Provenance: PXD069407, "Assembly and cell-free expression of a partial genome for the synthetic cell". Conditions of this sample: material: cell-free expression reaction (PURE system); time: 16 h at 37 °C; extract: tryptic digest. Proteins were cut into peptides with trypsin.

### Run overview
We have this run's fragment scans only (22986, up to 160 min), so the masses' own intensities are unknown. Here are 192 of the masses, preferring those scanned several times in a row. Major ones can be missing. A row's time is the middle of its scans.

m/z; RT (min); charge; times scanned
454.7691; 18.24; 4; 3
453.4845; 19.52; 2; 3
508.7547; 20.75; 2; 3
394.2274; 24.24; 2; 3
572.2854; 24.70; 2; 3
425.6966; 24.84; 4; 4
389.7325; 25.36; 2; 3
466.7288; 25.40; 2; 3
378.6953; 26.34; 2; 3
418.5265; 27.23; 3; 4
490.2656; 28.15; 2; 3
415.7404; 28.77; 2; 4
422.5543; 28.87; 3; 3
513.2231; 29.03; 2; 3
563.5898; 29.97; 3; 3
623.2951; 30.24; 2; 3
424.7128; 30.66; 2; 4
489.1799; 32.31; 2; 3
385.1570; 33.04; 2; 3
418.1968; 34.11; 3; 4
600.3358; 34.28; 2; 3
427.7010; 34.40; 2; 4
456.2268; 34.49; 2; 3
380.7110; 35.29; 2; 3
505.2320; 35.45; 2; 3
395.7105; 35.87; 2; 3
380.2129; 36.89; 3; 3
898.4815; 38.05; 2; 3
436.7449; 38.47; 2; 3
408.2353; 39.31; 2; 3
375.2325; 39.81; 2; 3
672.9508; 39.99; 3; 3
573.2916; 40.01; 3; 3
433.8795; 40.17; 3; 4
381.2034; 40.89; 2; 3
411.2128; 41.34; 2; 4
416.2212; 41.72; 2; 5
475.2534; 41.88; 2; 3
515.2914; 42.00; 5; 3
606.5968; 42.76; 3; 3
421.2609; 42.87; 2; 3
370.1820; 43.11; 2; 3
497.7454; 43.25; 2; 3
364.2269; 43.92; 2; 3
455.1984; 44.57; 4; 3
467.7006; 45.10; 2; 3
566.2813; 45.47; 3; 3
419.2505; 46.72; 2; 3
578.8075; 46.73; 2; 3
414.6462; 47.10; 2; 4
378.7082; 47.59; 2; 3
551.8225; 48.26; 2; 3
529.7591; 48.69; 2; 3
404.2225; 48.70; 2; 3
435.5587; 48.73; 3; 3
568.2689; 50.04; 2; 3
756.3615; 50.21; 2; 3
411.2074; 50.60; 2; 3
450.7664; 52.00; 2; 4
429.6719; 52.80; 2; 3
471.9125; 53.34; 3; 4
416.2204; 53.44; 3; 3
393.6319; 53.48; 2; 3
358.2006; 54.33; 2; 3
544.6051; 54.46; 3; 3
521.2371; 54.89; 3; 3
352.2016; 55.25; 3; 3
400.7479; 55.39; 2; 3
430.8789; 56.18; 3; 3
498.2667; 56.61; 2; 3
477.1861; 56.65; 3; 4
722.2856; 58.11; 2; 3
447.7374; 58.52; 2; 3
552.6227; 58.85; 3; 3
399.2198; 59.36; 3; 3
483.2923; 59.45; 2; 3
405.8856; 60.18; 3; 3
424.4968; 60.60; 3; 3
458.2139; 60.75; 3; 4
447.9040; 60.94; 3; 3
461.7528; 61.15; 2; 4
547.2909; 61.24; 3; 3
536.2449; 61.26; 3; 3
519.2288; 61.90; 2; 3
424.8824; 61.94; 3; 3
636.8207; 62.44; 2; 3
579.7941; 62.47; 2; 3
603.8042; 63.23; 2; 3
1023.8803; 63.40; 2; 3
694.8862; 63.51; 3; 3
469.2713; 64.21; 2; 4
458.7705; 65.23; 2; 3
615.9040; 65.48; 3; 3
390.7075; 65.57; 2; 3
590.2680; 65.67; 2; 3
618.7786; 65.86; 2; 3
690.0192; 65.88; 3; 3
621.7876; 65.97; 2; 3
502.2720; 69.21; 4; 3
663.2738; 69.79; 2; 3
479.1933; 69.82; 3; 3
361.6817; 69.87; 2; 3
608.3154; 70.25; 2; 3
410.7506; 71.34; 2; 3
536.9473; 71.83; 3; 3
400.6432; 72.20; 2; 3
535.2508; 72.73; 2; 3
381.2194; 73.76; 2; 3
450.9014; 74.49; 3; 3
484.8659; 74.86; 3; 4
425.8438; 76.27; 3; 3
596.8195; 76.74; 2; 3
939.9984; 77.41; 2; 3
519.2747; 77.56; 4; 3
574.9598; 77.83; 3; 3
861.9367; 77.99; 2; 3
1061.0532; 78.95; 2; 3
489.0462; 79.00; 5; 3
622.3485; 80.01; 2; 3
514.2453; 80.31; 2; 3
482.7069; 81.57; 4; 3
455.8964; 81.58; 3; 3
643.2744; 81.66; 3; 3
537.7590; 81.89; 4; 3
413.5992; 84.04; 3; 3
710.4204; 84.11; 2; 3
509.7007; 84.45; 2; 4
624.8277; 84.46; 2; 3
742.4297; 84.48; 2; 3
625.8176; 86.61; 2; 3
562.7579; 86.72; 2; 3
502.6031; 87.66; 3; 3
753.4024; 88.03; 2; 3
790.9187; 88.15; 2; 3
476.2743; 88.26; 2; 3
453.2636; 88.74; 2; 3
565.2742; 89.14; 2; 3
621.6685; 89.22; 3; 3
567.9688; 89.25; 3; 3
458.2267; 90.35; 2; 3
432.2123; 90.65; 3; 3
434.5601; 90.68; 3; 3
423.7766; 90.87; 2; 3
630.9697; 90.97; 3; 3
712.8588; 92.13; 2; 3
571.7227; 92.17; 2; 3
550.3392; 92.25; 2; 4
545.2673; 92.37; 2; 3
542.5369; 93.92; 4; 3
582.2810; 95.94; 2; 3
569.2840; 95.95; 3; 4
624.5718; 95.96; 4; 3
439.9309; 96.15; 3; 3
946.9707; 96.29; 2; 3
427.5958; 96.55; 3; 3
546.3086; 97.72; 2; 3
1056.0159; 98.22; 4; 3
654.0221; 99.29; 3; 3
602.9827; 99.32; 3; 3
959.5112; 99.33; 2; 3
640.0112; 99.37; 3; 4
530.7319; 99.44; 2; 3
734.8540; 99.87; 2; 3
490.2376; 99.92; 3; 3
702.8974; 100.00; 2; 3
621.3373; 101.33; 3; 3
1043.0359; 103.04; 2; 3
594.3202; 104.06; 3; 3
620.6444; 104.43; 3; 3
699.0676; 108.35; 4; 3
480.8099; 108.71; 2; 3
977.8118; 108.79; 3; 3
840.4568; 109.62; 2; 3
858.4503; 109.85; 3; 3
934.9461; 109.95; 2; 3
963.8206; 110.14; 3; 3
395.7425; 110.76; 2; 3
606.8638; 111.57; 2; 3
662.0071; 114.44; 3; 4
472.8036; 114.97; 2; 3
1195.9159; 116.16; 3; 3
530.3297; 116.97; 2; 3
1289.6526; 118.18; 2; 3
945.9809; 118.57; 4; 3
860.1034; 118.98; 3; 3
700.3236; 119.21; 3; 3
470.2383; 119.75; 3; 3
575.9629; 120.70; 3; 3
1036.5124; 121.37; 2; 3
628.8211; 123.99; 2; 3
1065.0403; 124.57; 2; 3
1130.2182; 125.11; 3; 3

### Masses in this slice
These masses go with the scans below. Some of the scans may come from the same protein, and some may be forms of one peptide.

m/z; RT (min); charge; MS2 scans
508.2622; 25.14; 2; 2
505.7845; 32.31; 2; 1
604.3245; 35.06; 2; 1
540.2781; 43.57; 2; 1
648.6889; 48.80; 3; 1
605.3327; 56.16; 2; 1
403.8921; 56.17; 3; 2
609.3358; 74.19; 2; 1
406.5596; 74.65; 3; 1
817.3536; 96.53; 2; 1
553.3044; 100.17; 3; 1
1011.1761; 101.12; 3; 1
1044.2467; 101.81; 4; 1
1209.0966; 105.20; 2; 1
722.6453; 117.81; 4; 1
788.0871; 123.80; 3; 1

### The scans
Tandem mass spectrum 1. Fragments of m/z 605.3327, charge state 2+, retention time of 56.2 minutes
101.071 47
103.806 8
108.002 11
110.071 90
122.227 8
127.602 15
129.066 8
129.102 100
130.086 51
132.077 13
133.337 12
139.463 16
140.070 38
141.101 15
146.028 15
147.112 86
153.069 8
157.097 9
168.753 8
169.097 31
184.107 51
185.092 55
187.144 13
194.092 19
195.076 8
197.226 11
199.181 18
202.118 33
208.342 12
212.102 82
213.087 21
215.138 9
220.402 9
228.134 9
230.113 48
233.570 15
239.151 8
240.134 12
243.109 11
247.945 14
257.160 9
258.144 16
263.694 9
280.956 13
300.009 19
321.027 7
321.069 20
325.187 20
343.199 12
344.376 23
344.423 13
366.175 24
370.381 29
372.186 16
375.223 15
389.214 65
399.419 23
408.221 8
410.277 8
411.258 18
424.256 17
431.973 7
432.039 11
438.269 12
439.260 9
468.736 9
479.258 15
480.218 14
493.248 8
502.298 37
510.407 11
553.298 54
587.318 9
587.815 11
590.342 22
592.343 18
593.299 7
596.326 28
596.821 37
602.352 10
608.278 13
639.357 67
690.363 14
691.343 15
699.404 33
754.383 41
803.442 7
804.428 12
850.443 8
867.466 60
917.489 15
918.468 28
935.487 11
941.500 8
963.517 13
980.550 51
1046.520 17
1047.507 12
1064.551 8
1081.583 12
Leading candidate: QTLIDHLNQK 99%
Source protein: Translation initiation factor IF-2 (infB, P0A706, Escherichia coli)
Fragment assignments: y1 at 147.112; y3 at 389.214; y4 at 502.298; y5 at 639.357; y6 at 754.383; y7 at 867.466; y8 at 980.550; b2 at 230.113; b3 at 343.199; b8 at 935.487; y1-H2O at 129.102; y1-NH3 at 130.086; y2-H2O at 257.160; y2-NH3 at 258.144; y3-NH3 at 372.186; y7-NH3 at 850.443; y8-NH3 at 963.517; b2-H2O at 212.102; b2-NH3 at 213.087; b3-H2O at 325.187; b4-H2O at 438.269; b5-H2O at 553.298; b6-H2O at 690.363; b6-NH3 at 691.343; b7-H2O at 803.442; b7-NH3 at 804.428; b8-H2O at 917.489; b8-NH3 at 918.468; b9-NH3 at 1046.520; a1 at 101.071; a2 at 202.118; precursor-H2O++ at 596.326; precursor-NH3++ at 596.821; internal-TL-CO at 187.144; internal-TL at 215.138; internal-LN at 228.134; internal-NQ at 243.109; internal-IDH at 366.175; internal-LIDH at 479.258; internal-DHLN at 480.218; internal-HLNQ at 493.248; imm H at 110.071
Further peaks fit a co-eluting peptide: HQKPVPALNQPGGIVEK [z=3] - y3 at 375.223; b5 at 590.342; y6 at 602.352; y7 at 699.404; y9 at 941.500

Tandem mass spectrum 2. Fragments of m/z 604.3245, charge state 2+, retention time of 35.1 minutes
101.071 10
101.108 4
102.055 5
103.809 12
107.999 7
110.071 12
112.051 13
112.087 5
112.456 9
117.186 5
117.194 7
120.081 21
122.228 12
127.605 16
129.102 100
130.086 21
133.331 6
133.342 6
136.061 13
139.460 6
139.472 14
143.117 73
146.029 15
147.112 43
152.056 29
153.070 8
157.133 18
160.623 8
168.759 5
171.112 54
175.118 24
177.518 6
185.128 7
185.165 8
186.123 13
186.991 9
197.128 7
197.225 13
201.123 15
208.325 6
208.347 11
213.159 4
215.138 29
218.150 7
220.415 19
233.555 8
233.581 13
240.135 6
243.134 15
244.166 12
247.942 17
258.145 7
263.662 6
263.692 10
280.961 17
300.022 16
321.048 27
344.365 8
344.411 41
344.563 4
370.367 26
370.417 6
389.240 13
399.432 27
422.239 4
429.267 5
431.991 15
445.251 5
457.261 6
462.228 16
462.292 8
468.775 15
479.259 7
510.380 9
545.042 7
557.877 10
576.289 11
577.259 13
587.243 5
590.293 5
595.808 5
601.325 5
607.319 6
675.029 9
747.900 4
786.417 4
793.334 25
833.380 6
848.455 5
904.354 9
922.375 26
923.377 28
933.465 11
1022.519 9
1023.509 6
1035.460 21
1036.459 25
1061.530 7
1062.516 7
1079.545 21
Leading candidate: KGSSLQQGFQK 99%
Source protein: Translation initiation factor IF-2 (infB, P0A706, Escherichia coli)
Fragment assignments: y1 at 147.112; y3 at 422.239; y4 at 479.259; y5 at 607.319; y7 at 848.455; y9 at 1022.519; y10 at 1079.545; b2 at 186.123; b6 at 601.325; b8 at 786.417; b9 at 933.465; b10 at 1061.530; y1-H2O at 129.102; y1-NH3 at 130.086; y2-NH3 at 258.145; y4-NH3 at 462.228; y5-NH3 at 590.293; y10-NH3 at 1062.516; a1 at 101.108; precursor-NH3++ at 595.808; imm Q at 101.071; imm F at 120.081

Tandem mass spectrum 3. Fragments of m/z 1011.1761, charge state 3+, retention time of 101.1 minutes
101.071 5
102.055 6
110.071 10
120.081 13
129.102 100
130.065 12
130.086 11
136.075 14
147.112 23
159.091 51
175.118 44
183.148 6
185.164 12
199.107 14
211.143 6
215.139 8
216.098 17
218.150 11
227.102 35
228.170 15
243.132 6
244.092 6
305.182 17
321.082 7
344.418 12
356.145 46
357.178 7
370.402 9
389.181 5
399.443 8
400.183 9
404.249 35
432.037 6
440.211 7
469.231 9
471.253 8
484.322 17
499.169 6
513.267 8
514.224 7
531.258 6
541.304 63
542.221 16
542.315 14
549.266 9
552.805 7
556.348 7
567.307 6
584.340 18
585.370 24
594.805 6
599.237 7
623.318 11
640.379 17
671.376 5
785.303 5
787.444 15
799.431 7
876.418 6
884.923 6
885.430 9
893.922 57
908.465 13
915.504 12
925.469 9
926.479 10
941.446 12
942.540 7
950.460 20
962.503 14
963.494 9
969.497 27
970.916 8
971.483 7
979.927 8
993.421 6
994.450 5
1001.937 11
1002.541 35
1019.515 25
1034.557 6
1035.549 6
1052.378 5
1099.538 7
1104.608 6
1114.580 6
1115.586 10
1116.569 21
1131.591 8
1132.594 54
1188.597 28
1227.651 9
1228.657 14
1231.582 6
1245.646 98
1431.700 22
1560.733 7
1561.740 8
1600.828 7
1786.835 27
Leading candidate: VKNELSQYGILPEEWGGESQFVHVSAK 99%
Source protein: Translation initiation factor IF-2 (infB, P0A706, Escherichia coli)
Fragment assignments: y1 at 147.112; y2 at 218.150; y3 at 305.182; y4 at 404.249; y5 at 541.304; y6 at 640.379; y7 at 787.444; y8 at 915.504; y9 at 1002.541; y10 at 1131.591; y11 at 1188.597; y11++ at 594.805; y12++ at 623.318; y13 at 1431.700; y14 at 1560.733; y16 at 1786.835; y16++ at 893.922; y17++ at 950.460; b2 at 228.170; b4 at 471.253; b5 at 584.340; b6 at 671.376; b7 at 799.431; b8 at 962.503; b9 at 1019.515; b10 at 1132.594; b14 at 1600.828; y1-H2O at 129.102; y1-NH3 at 130.086; y16-H2O++ at 884.923; y17-H2O++ at 941.446; b2-NH3 at 211.143; b5-NH3 at 567.307; b10-H2O at 1114.580; b10-NH3 at 1115.586; b11-H2O at 1227.651; b11-NH3 at 1228.657; b15-NH3++ at 885.430; a5 at 556.348; a10 at 1104.608; internal-PE-CO at 199.107; internal-EL-CO at 215.139; internal-SQ at 216.098; internal-PE at 227.102; internal-EL at 243.132; internal-NE at 244.092; internal-PEE at 356.145; internal-NEL at 357.178; internal-LPEE at 469.231; internal-PEEW at 542.221; imm Q at 101.071; imm E at 102.055; imm H at 110.071; imm F at 120.081; imm Y at 136.075; imm W at 159.091; y14 13C at 1561.740

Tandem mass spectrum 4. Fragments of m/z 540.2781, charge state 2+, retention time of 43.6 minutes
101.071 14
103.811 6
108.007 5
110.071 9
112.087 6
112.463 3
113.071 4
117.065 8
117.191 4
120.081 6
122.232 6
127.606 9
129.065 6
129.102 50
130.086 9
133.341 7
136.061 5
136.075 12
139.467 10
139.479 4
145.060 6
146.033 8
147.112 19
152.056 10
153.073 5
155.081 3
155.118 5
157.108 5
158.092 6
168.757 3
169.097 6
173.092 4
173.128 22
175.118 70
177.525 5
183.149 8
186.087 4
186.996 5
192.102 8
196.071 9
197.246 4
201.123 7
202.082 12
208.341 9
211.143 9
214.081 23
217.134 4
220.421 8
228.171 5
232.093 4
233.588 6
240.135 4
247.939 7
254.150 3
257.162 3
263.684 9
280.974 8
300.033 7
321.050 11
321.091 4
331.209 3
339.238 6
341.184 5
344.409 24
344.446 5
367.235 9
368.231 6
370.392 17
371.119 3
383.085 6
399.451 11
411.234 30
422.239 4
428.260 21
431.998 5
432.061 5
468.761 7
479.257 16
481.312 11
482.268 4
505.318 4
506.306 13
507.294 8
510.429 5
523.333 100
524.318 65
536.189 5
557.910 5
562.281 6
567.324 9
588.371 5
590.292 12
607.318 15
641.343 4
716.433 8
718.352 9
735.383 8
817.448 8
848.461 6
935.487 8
Compared with scan 2, this peptide measures about 128.09 Da lighter. The peaks in common include scan 2's y1, y3, y4, y5 and y7.
Leading candidate: GSSLQQGFQK 90%
Source protein: Translation initiation factor IF-2 (infB, P0A706, Escherichia coli)
Fragment assignments: y1 at 147.112; y3 at 422.239; y4 at 479.257; y5 at 607.318; y6 at 735.383; y7 at 848.461; y8 at 935.487; b2 at 145.060; b3 at 232.093; y1-H2O at 129.102; y1-NH3 at 130.086; y2-H2O at 257.162; y5-NH3 at 590.292; y6-NH3 at 718.352; b3-H2O at 214.081; a2 at 117.065; imm Q at 101.071; imm F at 120.081

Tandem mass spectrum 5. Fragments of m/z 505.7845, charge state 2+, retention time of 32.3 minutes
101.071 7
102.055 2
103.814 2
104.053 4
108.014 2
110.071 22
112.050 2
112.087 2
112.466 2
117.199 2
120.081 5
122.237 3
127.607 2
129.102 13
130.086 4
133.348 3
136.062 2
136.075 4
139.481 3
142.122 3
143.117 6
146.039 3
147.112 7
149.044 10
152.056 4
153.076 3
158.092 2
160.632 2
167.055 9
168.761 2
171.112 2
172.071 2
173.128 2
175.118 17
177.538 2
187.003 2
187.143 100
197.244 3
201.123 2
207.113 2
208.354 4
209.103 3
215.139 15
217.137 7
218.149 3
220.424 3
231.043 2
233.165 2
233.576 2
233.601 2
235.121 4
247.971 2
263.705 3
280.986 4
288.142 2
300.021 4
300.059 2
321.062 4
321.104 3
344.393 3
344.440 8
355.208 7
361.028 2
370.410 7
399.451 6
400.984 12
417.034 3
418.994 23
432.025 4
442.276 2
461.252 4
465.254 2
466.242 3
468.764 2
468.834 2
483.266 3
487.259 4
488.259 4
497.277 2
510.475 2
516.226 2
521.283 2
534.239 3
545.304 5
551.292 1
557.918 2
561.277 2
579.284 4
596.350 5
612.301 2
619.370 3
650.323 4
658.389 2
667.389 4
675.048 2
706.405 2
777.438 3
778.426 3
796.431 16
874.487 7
Leading candidate: TIEAIQHAK 99%
Source protein: Translation initiation factor IF-2 (infB, P0A706, Escherichia coli)
Fragment assignments: y1 at 147.112; y2 at 218.149; y3 at 355.208; y4 at 483.266; y5 at 596.350; y6 at 667.389; y7 at 796.431; b2 at 215.139; y1-H2O at 129.102; y1-NH3 at 130.086; y2-NH3 at 201.123; y4-H2O at 465.254; y4-NH3 at 466.242; y7-H2O at 778.426; a2 at 187.143; precursor-NH3++ at 497.277; imm Q at 101.071; imm E at 102.055; imm H at 110.071

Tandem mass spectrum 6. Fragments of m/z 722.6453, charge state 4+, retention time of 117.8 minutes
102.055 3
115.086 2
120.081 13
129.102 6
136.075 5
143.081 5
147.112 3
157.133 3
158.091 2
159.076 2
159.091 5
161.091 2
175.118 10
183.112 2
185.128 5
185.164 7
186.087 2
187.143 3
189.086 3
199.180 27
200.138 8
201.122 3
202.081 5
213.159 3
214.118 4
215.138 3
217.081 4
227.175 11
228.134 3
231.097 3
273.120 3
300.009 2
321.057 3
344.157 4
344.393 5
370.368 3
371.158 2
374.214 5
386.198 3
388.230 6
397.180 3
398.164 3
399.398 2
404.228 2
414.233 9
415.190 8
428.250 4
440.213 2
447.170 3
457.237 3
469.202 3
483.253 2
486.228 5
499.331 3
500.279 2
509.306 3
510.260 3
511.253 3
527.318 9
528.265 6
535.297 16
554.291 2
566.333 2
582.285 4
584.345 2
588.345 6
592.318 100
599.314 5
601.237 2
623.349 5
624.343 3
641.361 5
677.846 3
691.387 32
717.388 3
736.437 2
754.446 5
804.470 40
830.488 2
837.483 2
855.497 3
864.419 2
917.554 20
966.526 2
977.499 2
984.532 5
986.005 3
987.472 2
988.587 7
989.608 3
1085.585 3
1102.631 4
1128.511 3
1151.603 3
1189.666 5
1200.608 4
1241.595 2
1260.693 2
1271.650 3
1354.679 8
Leading candidate: IIGSGVGGITETDATLAAASNAILVGFNVR 99%
Source protein: Translation initiation factor IF-2 (infB, P0A706, Escherichia coli)
Fragment assignments: y1 at 175.118; y3 at 388.230; y4 at 535.297; y5 at 592.318; y6 at 691.387; y7 at 804.470; y8 at 917.554; y9 at 988.587; y10 at 1102.631; y11 at 1189.666; y12 at 1260.693; b2 at 227.175; b5 at 428.250; b6 at 527.318; b7 at 584.345; b8 at 641.361; b9 at 754.446; b10 at 855.497; b11 at 984.532; b12 at 1085.585; b13 at 1200.608; b14 at 1271.650; y1-NH3 at 158.091; b6-H2O at 509.306; b7-H2O at 566.333; b8-H2O at 623.349; b9-H2O at 736.437; b10-H2O at 837.483; b11-H2O at 966.526; b15-H2O at 1354.679; a2 at 199.180; internal-AA-CO at 115.086; internal-AA at 143.081; internal-LA-CO at 157.133; internal-AS at 159.076; internal-LA at 185.128; internal-LV-CO at 185.164; internal-NA at 186.087; internal-IT-CO at 187.143; internal-TD-CO at 189.086; internal-SN at 202.081; internal-LV at 213.159; internal-NV at 214.118; internal-IT at 215.138; internal-TD at 217.081; internal-GGI at 228.134; internal-TE at 231.097; internal-ASN at 273.120; internal-AASN at 344.157; internal-TETD at 447.170; imm E at 102.055; imm F at 120.081

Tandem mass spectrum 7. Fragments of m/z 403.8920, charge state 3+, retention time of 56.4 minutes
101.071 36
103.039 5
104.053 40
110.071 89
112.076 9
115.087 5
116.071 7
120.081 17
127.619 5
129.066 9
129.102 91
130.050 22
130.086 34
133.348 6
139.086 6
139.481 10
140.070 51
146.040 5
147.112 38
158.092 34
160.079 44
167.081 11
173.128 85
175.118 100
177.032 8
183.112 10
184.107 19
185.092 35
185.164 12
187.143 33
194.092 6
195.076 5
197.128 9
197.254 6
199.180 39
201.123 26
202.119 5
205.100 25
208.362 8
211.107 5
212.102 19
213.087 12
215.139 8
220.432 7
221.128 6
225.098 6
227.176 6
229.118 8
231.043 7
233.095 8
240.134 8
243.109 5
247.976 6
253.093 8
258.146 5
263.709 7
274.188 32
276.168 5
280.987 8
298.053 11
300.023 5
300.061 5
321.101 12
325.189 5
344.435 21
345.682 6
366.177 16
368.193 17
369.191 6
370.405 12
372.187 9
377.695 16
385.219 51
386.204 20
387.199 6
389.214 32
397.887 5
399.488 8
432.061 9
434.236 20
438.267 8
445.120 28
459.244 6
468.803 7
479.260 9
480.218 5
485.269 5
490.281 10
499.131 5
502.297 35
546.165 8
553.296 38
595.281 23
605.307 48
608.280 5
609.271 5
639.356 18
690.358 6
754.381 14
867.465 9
Same neutral mass as scan 1, at another charge and at about the same time. The peaks in common include that scan's y1, y3, y4, y5, y6 and y7.
Leading candidate: QTLIDHLNQK 99%
Source protein: Translation initiation factor IF-2 (infB, P0A706, Escherichia coli)
Fragment assignments: y1 at 147.112; y3 at 389.214; y4 at 502.297; y5 at 639.356; y6 at 754.381; y6++ at 377.695; y7 at 867.465; y7++ at 434.236; y1-H2O at 129.102; y1-NH3 at 130.086; y2-NH3 at 258.146; y3-NH3 at 372.187; y4-NH3 at 485.269; b2-H2O at 212.102; b2-NH3 at 213.087; b3-H2O at 325.189; b4-H2O at 438.267; b5-H2O at 553.296; b6-H2O at 690.358; b6-H2O++ at 345.682; b8-H2O++ at 459.244; a1 at 101.071; a2 at 202.119; precursor-H2O+++ at 397.887; internal-IDH at 366.177; internal-LIDH at 479.260; internal-DHLN at 480.218; imm H at 110.071

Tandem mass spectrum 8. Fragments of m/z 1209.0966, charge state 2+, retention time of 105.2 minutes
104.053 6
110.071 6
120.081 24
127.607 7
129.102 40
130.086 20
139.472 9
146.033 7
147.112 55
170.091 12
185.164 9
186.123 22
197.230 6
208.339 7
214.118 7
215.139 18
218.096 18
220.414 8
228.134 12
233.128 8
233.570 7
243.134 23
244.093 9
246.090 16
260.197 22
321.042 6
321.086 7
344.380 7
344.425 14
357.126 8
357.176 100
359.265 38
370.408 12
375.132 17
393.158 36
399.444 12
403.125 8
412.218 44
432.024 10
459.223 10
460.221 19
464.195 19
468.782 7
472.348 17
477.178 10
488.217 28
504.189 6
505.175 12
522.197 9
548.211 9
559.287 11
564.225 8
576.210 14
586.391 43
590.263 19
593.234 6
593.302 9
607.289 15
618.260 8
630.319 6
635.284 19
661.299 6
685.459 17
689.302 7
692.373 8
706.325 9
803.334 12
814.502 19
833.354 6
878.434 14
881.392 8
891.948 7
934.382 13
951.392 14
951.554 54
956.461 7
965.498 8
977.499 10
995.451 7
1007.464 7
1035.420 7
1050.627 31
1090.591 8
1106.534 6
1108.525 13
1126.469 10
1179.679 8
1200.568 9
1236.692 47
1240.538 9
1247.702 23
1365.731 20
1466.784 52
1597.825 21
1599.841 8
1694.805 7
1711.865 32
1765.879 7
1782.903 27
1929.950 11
Leading candidate: LENMFANMTEGEVHEVNIVLK 99%
Source protein: Translation initiation factor IF-2 (infB, P0A706, Escherichia coli)
Fragment assignments: y1 at 147.112; y2 at 260.197; y3 at 359.265; y4 at 472.348; y5 at 586.391; y6 at 685.459; y7 at 814.502; y8 at 951.554; y9 at 1050.627; y10 at 1179.679; y11 at 1236.692; y12 at 1365.731; y13 at 1466.784; y14 at 1597.825; y15 at 1711.865; y16 at 1782.903; y16++ at 891.948; y17++ at 965.498; b2 at 243.134; b3 at 357.176; b4 at 488.217; b5 at 635.284; b6 at 706.325; y1-H2O at 129.102; y1-NH3 at 130.086; y16-NH3 at 1765.879; b5-NH3 at 618.260; b6-NH3 at 689.302; b7-NH3 at 803.334; b8-NH3 at 934.382; b9-NH3 at 1035.420; a2 at 215.139; a4 at 460.221; a5 at 607.289; precursor-NH3++ at 1200.568; internal-VN-CO at 186.123; internal-VN at 214.118; internal-NM-CO at 218.096; internal-NI at 228.134; internal-EN at 244.093; internal-NM at 246.090; internal-ENM at 375.132; internal-NMF at 393.158; internal-NMFA at 464.195; internal-ENMF at 522.197; imm M at 104.053; imm H at 110.071; imm F at 120.081

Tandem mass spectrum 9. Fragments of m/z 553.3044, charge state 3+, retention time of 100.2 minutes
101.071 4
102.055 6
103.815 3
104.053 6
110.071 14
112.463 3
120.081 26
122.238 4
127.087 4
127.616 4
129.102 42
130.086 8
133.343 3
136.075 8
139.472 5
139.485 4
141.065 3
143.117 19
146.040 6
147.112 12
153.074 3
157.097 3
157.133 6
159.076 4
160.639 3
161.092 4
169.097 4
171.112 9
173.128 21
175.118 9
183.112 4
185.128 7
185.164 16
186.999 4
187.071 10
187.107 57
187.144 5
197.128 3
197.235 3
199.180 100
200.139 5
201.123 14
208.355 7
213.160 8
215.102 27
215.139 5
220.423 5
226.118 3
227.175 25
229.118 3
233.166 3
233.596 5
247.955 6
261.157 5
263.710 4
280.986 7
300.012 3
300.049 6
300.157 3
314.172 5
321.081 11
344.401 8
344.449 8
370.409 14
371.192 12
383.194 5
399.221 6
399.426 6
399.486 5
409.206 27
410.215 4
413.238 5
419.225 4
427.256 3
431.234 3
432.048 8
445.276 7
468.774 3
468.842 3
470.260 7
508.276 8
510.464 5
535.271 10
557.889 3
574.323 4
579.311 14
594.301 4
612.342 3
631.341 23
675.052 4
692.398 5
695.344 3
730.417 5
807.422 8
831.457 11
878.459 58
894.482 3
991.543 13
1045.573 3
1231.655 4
Leading candidate: DVVIGETITVGELANK 99%
Source protein: Translation initiation factor IF-2 (infB, P0A706, Escherichia coli)
Fragment assignments: y1 at 147.112; y2 at 261.157; y4 at 445.276; y5 at 574.323; y6 at 631.341; y7 at 730.417; y8 at 831.457; y10 at 1045.573; y12 at 1231.655; b2 at 215.102; b3 at 314.172; b4 at 427.256; y1-H2O at 129.102; y1-NH3 at 130.086; y11-NH3++ at 579.311; a2 at 187.107; imm E at 102.055

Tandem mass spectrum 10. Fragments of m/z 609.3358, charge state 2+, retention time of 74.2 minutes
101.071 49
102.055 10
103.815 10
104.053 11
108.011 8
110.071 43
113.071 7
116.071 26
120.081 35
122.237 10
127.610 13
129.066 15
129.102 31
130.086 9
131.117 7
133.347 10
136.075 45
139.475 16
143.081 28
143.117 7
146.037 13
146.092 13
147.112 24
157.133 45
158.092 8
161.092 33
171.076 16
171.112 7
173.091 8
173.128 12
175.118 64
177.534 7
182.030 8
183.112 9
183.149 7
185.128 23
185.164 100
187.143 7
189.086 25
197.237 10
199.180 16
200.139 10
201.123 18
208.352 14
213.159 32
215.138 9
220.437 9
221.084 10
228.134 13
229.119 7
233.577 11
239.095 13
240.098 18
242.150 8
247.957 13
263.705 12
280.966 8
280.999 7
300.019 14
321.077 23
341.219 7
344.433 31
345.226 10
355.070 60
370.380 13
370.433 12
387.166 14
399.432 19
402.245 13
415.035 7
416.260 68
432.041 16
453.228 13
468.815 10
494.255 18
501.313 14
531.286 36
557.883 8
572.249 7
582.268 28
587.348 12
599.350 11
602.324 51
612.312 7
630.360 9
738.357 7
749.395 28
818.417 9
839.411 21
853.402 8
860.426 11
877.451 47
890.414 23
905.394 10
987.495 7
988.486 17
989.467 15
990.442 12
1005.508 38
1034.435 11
Leading candidate: LVQQFADAGIR 99%
Source protein: Translation initiation factor IF-2 (infB, P0A706, Escherichia coli)
Fragment assignments: y1 at 175.118; y3 at 345.226; y4 at 416.260; y5 at 531.286; y6 at 602.324; y7 at 749.395; y8 at 877.451; y9 at 1005.508; b2 at 213.159; b3 at 341.219; y1-NH3 at 158.092; y8-NH3 at 860.426; y9-H2O at 987.495; y9-NH3 at 988.486; y9-H2O++ at 494.255; a2 at 185.164; internal-AGI at 242.150; imm Q at 101.071; imm F at 120.081

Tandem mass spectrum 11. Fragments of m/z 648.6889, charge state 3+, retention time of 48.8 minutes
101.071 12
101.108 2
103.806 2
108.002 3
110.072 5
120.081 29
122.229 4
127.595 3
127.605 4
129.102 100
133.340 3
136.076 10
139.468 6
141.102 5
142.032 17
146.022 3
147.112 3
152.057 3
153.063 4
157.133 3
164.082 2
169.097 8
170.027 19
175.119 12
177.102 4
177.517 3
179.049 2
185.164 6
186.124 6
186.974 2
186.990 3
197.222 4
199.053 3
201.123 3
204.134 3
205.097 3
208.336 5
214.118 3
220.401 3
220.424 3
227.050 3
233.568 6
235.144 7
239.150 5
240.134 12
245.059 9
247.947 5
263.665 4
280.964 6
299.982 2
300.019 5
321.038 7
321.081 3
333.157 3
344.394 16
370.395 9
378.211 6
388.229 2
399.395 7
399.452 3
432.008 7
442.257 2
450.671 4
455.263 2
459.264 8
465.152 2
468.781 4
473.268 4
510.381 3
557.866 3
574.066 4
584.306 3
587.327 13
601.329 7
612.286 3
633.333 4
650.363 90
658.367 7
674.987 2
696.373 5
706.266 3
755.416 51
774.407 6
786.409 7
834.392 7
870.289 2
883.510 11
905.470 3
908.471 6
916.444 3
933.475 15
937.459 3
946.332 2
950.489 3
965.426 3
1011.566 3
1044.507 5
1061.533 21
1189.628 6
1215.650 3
Relative to scan 2, this peptide measures about 736.41 Da heavier. Shared peaks include scan 2's b2, b6, b8, b9 and b10. Shifted by that mass: scan 2's y1 to 883.510 (y8 here), y4 to 1215.650 (y11 here).
Leading candidate: KGSSLQQGFQKPAQAVNR 90%
Source protein: Translation initiation factor IF-2 (infB, P0A706, Escherichia coli)
Fragment assignments: y1 at 175.119; y3 at 388.229; y4 at 459.264; y5 at 587.327; y6 at 658.367; y7 at 755.416; y7++ at 378.211; y8 at 883.510; y8++ at 442.257; y9 at 1011.566; y11 at 1215.650; y17++ at 908.471; b2 at 186.124; b5 at 473.268; b6 at 601.329; b8 at 786.409; b9 at 933.475; b10 at 1061.533; b11 at 1189.628; b2-NH3 at 169.097; b5-H2O at 455.263; b6-NH3 at 584.306; b9-NH3 at 916.444; b10-NH3 at 1044.507; a1 at 101.108; internal-QGF at 333.157; imm Q at 101.071; imm F at 120.081

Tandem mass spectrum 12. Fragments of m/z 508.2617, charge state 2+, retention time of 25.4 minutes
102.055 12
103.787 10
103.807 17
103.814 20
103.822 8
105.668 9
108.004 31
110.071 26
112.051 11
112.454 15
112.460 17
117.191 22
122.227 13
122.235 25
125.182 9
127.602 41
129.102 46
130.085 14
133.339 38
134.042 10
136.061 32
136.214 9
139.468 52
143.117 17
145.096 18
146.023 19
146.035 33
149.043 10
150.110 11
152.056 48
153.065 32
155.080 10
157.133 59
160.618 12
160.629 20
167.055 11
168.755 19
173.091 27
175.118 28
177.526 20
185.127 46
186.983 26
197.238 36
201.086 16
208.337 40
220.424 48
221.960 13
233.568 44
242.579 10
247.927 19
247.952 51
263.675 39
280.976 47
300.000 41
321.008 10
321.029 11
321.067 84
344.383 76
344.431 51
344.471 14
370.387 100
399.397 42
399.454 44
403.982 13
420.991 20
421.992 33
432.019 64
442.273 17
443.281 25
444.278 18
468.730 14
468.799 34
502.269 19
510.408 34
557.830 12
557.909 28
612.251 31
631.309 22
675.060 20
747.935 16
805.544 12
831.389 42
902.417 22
Leading candidate: LAAEEQAQR 90%
Source protein: Translation initiation factor IF-2 (infB, P0A706, Escherichia coli)
Fragment assignments: y1 at 175.118; y4 at 502.269; y5 at 631.309; y7 at 831.389; y8 at 902.417; b2 at 185.127; a2 at 157.133; imm E at 102.055

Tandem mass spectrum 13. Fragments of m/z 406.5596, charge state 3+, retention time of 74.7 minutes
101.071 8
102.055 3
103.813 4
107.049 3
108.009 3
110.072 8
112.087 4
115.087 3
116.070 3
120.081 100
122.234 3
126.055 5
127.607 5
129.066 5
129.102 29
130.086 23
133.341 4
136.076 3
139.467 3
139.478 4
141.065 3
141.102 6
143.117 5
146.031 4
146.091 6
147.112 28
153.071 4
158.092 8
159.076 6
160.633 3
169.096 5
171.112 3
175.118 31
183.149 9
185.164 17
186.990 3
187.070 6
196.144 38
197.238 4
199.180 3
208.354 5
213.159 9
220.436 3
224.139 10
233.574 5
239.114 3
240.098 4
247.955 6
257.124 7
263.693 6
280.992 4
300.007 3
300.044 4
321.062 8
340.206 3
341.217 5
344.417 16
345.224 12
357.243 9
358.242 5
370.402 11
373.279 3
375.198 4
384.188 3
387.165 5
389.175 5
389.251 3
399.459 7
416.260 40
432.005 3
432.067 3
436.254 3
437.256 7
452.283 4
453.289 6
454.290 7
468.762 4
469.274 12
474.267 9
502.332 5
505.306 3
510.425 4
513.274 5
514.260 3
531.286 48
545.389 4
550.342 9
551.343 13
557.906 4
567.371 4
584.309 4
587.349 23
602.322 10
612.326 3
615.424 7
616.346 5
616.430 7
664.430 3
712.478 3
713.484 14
Same neutral mass as scan 10, at another charge and at about the same time. Shared peaks include scan 10's b2, b3, y1, y3, y4, y5 and y6.
Leading candidate: LVQQFADAGIR 99%
Source protein: Translation initiation factor IF-2 (infB, P0A706, Escherichia coli)
Fragment assignments: y1 at 175.118; y3 at 345.224; y4 at 416.260; y5 at 531.286; y6 at 602.322; y7++ at 375.198; b2 at 213.159; b3 at 341.217; b4 at 469.274; b5 at 616.346; y1-NH3 at 158.092; y5-H2O at 513.274; y5-NH3 at 514.260; y6-H2O at 584.309; a2 at 185.164; imm Q at 101.071; imm R-NH3 at 112.087; imm F at 120.081

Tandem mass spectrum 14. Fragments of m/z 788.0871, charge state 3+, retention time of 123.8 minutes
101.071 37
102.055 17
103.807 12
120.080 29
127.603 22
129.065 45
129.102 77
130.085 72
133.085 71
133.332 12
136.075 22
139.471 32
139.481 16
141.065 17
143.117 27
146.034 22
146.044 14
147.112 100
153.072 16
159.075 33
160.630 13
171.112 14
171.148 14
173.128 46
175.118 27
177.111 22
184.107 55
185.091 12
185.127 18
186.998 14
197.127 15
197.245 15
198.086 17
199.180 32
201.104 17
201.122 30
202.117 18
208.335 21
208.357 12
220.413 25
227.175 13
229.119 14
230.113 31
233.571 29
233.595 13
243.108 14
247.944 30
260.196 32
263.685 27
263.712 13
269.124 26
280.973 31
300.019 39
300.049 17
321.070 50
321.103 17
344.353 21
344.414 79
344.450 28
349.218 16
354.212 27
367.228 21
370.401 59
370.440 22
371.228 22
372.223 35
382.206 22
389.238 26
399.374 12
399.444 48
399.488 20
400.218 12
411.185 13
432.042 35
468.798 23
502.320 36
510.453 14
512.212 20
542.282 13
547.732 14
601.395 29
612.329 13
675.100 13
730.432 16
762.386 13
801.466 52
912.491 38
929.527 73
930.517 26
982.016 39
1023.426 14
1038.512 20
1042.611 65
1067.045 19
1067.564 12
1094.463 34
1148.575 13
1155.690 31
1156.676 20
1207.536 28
Leading candidate: AGTGIDELLDAILLQAEVLELK plus a calcium ion in place of two protons (+37.947 Da), site not determined 90%
Source protein: Translation initiation factor IF-2 (infB, P0A706, Escherichia coli)
Fragment assignments: y1 at 147.112; y2 at 260.196; y3 at 389.238; y4 at 502.320; y5 at 601.395; y6 at 730.432; y7 at 801.466; y8 at 929.527; y9 at 1042.611; y10 at 1155.690; y17++ at 982.016; b2 at 129.065; b3 at 230.113; b5 at 400.218; b10 at 1023.426; b11 at 1094.463; y1-H2O at 129.102; y1-NH3 at 130.085; y3-H2O at 371.228; b4-H2O at 269.124; b5-H2O at 382.206; a2 at 101.071; a3 at 202.117; a5 at 372.223; imm E at 102.055

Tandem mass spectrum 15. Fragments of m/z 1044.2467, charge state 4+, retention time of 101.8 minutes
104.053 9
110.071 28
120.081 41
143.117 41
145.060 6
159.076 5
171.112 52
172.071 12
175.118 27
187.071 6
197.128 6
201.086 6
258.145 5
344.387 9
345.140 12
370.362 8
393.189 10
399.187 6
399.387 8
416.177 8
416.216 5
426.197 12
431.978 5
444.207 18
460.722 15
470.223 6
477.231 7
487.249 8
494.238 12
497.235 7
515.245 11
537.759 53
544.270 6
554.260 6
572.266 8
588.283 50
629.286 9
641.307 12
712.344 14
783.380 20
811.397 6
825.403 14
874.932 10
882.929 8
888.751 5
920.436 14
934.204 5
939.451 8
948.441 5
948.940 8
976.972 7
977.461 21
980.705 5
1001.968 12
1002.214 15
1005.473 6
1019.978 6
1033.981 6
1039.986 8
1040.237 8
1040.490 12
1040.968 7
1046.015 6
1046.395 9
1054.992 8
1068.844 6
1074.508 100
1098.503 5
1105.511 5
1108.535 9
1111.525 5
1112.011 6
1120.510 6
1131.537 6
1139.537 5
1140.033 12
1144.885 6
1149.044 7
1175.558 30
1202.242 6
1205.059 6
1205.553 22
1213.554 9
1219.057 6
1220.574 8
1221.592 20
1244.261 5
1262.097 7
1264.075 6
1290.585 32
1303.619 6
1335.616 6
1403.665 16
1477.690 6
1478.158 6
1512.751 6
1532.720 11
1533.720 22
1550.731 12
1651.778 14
Leading candidate: VASGEAGGITQHIGAYHVETENGMITFLDTPGHAAFTSMR 99%
Source protein: Translation initiation factor IF-2 (infB, P0A706, Escherichia coli)
Fragment assignments: y1 at 175.118; y3 at 393.189; y4 at 494.238; y5 at 641.307; y6 at 712.344; y7 at 783.380; y8 at 920.436; y8++ at 460.722; y9 at 977.461; y10 at 1074.508; y10++ at 537.759; y11 at 1175.558; y11++ at 588.283; y12 at 1290.585; y13 at 1403.665; y14 at 1550.731; y15 at 1651.778; y16++ at 882.929; y18++ at 976.972; y19++ at 1033.981; y20++ at 1098.503; y21++ at 1149.044; y22++ at 1213.554; y28++ at 1533.720; y31+++ at 1144.885; y34+++ at 1220.574; y35+++ at 1244.261; b2 at 171.112; b3 at 258.145; b5 at 444.207; b6 at 515.245; b7 at 572.266; b8 at 629.286; b12 at 1108.535; b16 at 1512.751; b17++ at 825.403; b18++ at 874.932; b19++ at 939.451; b22++ at 1111.525; b23++ at 1140.033; b24++ at 1205.553; b25++ at 1262.097; y14-H2O at 1532.720; b5-H2O at 426.197; b6-H2O at 497.235; b7-H2O at 554.260; b26-H2O++ at 1303.619; a2 at 143.117; a6 at 487.249; a7 at 544.270; precursor-NH3++++ at 1039.986; internal-SG at 145.060; internal-AS at 159.076; internal-NG at 172.071; internal-GE at 187.071; internal-EA at 201.086; internal-TEN at 345.140; internal-TFLD at 477.231; imm M at 104.053; imm H at 110.071; imm F at 120.081; precursor-NH3++++ 13C at 1040.237; precursor-NH3++++ 13C2 at 1040.490

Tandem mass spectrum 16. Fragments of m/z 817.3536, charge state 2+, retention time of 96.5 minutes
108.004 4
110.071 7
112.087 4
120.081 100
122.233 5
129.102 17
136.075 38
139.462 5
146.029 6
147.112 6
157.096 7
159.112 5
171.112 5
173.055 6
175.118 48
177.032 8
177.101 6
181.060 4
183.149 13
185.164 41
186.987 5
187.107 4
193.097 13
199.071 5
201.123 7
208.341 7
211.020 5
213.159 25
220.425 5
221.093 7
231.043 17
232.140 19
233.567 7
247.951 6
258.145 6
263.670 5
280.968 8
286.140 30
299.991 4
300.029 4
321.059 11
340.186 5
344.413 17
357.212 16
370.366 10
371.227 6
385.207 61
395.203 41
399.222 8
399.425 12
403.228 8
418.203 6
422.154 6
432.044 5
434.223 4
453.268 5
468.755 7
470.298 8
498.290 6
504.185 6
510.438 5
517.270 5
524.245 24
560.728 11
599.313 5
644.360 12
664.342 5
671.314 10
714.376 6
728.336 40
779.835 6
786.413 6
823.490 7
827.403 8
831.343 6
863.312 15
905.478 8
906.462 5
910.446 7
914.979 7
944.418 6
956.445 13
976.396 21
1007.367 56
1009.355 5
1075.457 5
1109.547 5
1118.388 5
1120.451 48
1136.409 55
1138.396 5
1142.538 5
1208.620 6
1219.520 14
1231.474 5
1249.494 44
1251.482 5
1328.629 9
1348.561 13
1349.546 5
Leading candidate: GDIVLC(gsh)GFEYGR 90%
Source protein: Translation initiation factor IF-2 (infB, P0A706, Escherichia coli)
Fragment assignments: y1 at 175.118; y2 at 232.140; y3 at 395.203; y4 at 524.245; y5 at 671.314; y6 at 728.336; y7 at 1136.409; y8 at 1249.494; y9 at 1348.561; b2 at 173.055; b3 at 286.140; b4 at 385.207; b5 at 498.290; y8-H2O at 1231.474; y11-H2O++ at 779.835; a3 at 258.145; a4 at 357.212; a5 at 470.298; internal-IV-CO at 185.164; internal-YG-CO at 193.097; internal-IV at 213.159; internal-YG at 221.093; imm R-NH3 at 112.087; imm F at 120.081; imm Y at 136.075

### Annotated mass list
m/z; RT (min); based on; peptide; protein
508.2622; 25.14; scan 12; LAAEEQAQR; infB
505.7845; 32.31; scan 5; TIEAIQHAK; infB
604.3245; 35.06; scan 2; KGSSLQQGFQK; infB
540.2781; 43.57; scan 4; GSSLQQGFQK; infB
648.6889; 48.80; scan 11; KGSSLQQGFQKPAQAVNR; infB
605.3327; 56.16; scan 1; QTLIDHLNQK; infB
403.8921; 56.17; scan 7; QTLIDHLNQK; infB
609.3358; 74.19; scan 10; LVQQFADAGIR; infB
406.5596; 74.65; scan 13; LVQQFADAGIR; infB
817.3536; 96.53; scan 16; GDIVLC(gsh)GFEYGR; infB
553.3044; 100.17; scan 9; DVVIGETITVGELANK; infB
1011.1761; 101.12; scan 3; VKNELSQYGILPEEWGGESQFVHVSAK; infB
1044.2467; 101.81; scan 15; VASGEAGGITQHIGAYHVETENGMITFLDTPGHAAFTSMR; infB
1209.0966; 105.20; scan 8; LENMFANMTEGEVHEVNIVLK; infB
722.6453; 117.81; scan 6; IIGSGVGGITETDATLAAASNAILVGFNVR; infB
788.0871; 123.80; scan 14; AGTGIDELLDAILLQAEVLELK, carrying a calcium ion in place of two protons (+37.947 Da) at an undetermined site; infB

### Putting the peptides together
- Scans 1, 2, 3, 4, 5, 6, 7, 8, 9, 10, 11, 12, 13, 14, 15 and 16: 14 peptides of Translation initiation factor IF-2 (infB, P0A706, Escherichia coli). These scans cover residues 20-30, 43-52, 102-110, 291-324, 416-455, 479-487, 510-558, 594-605, 674-694 and 720-749 of its 890 residues.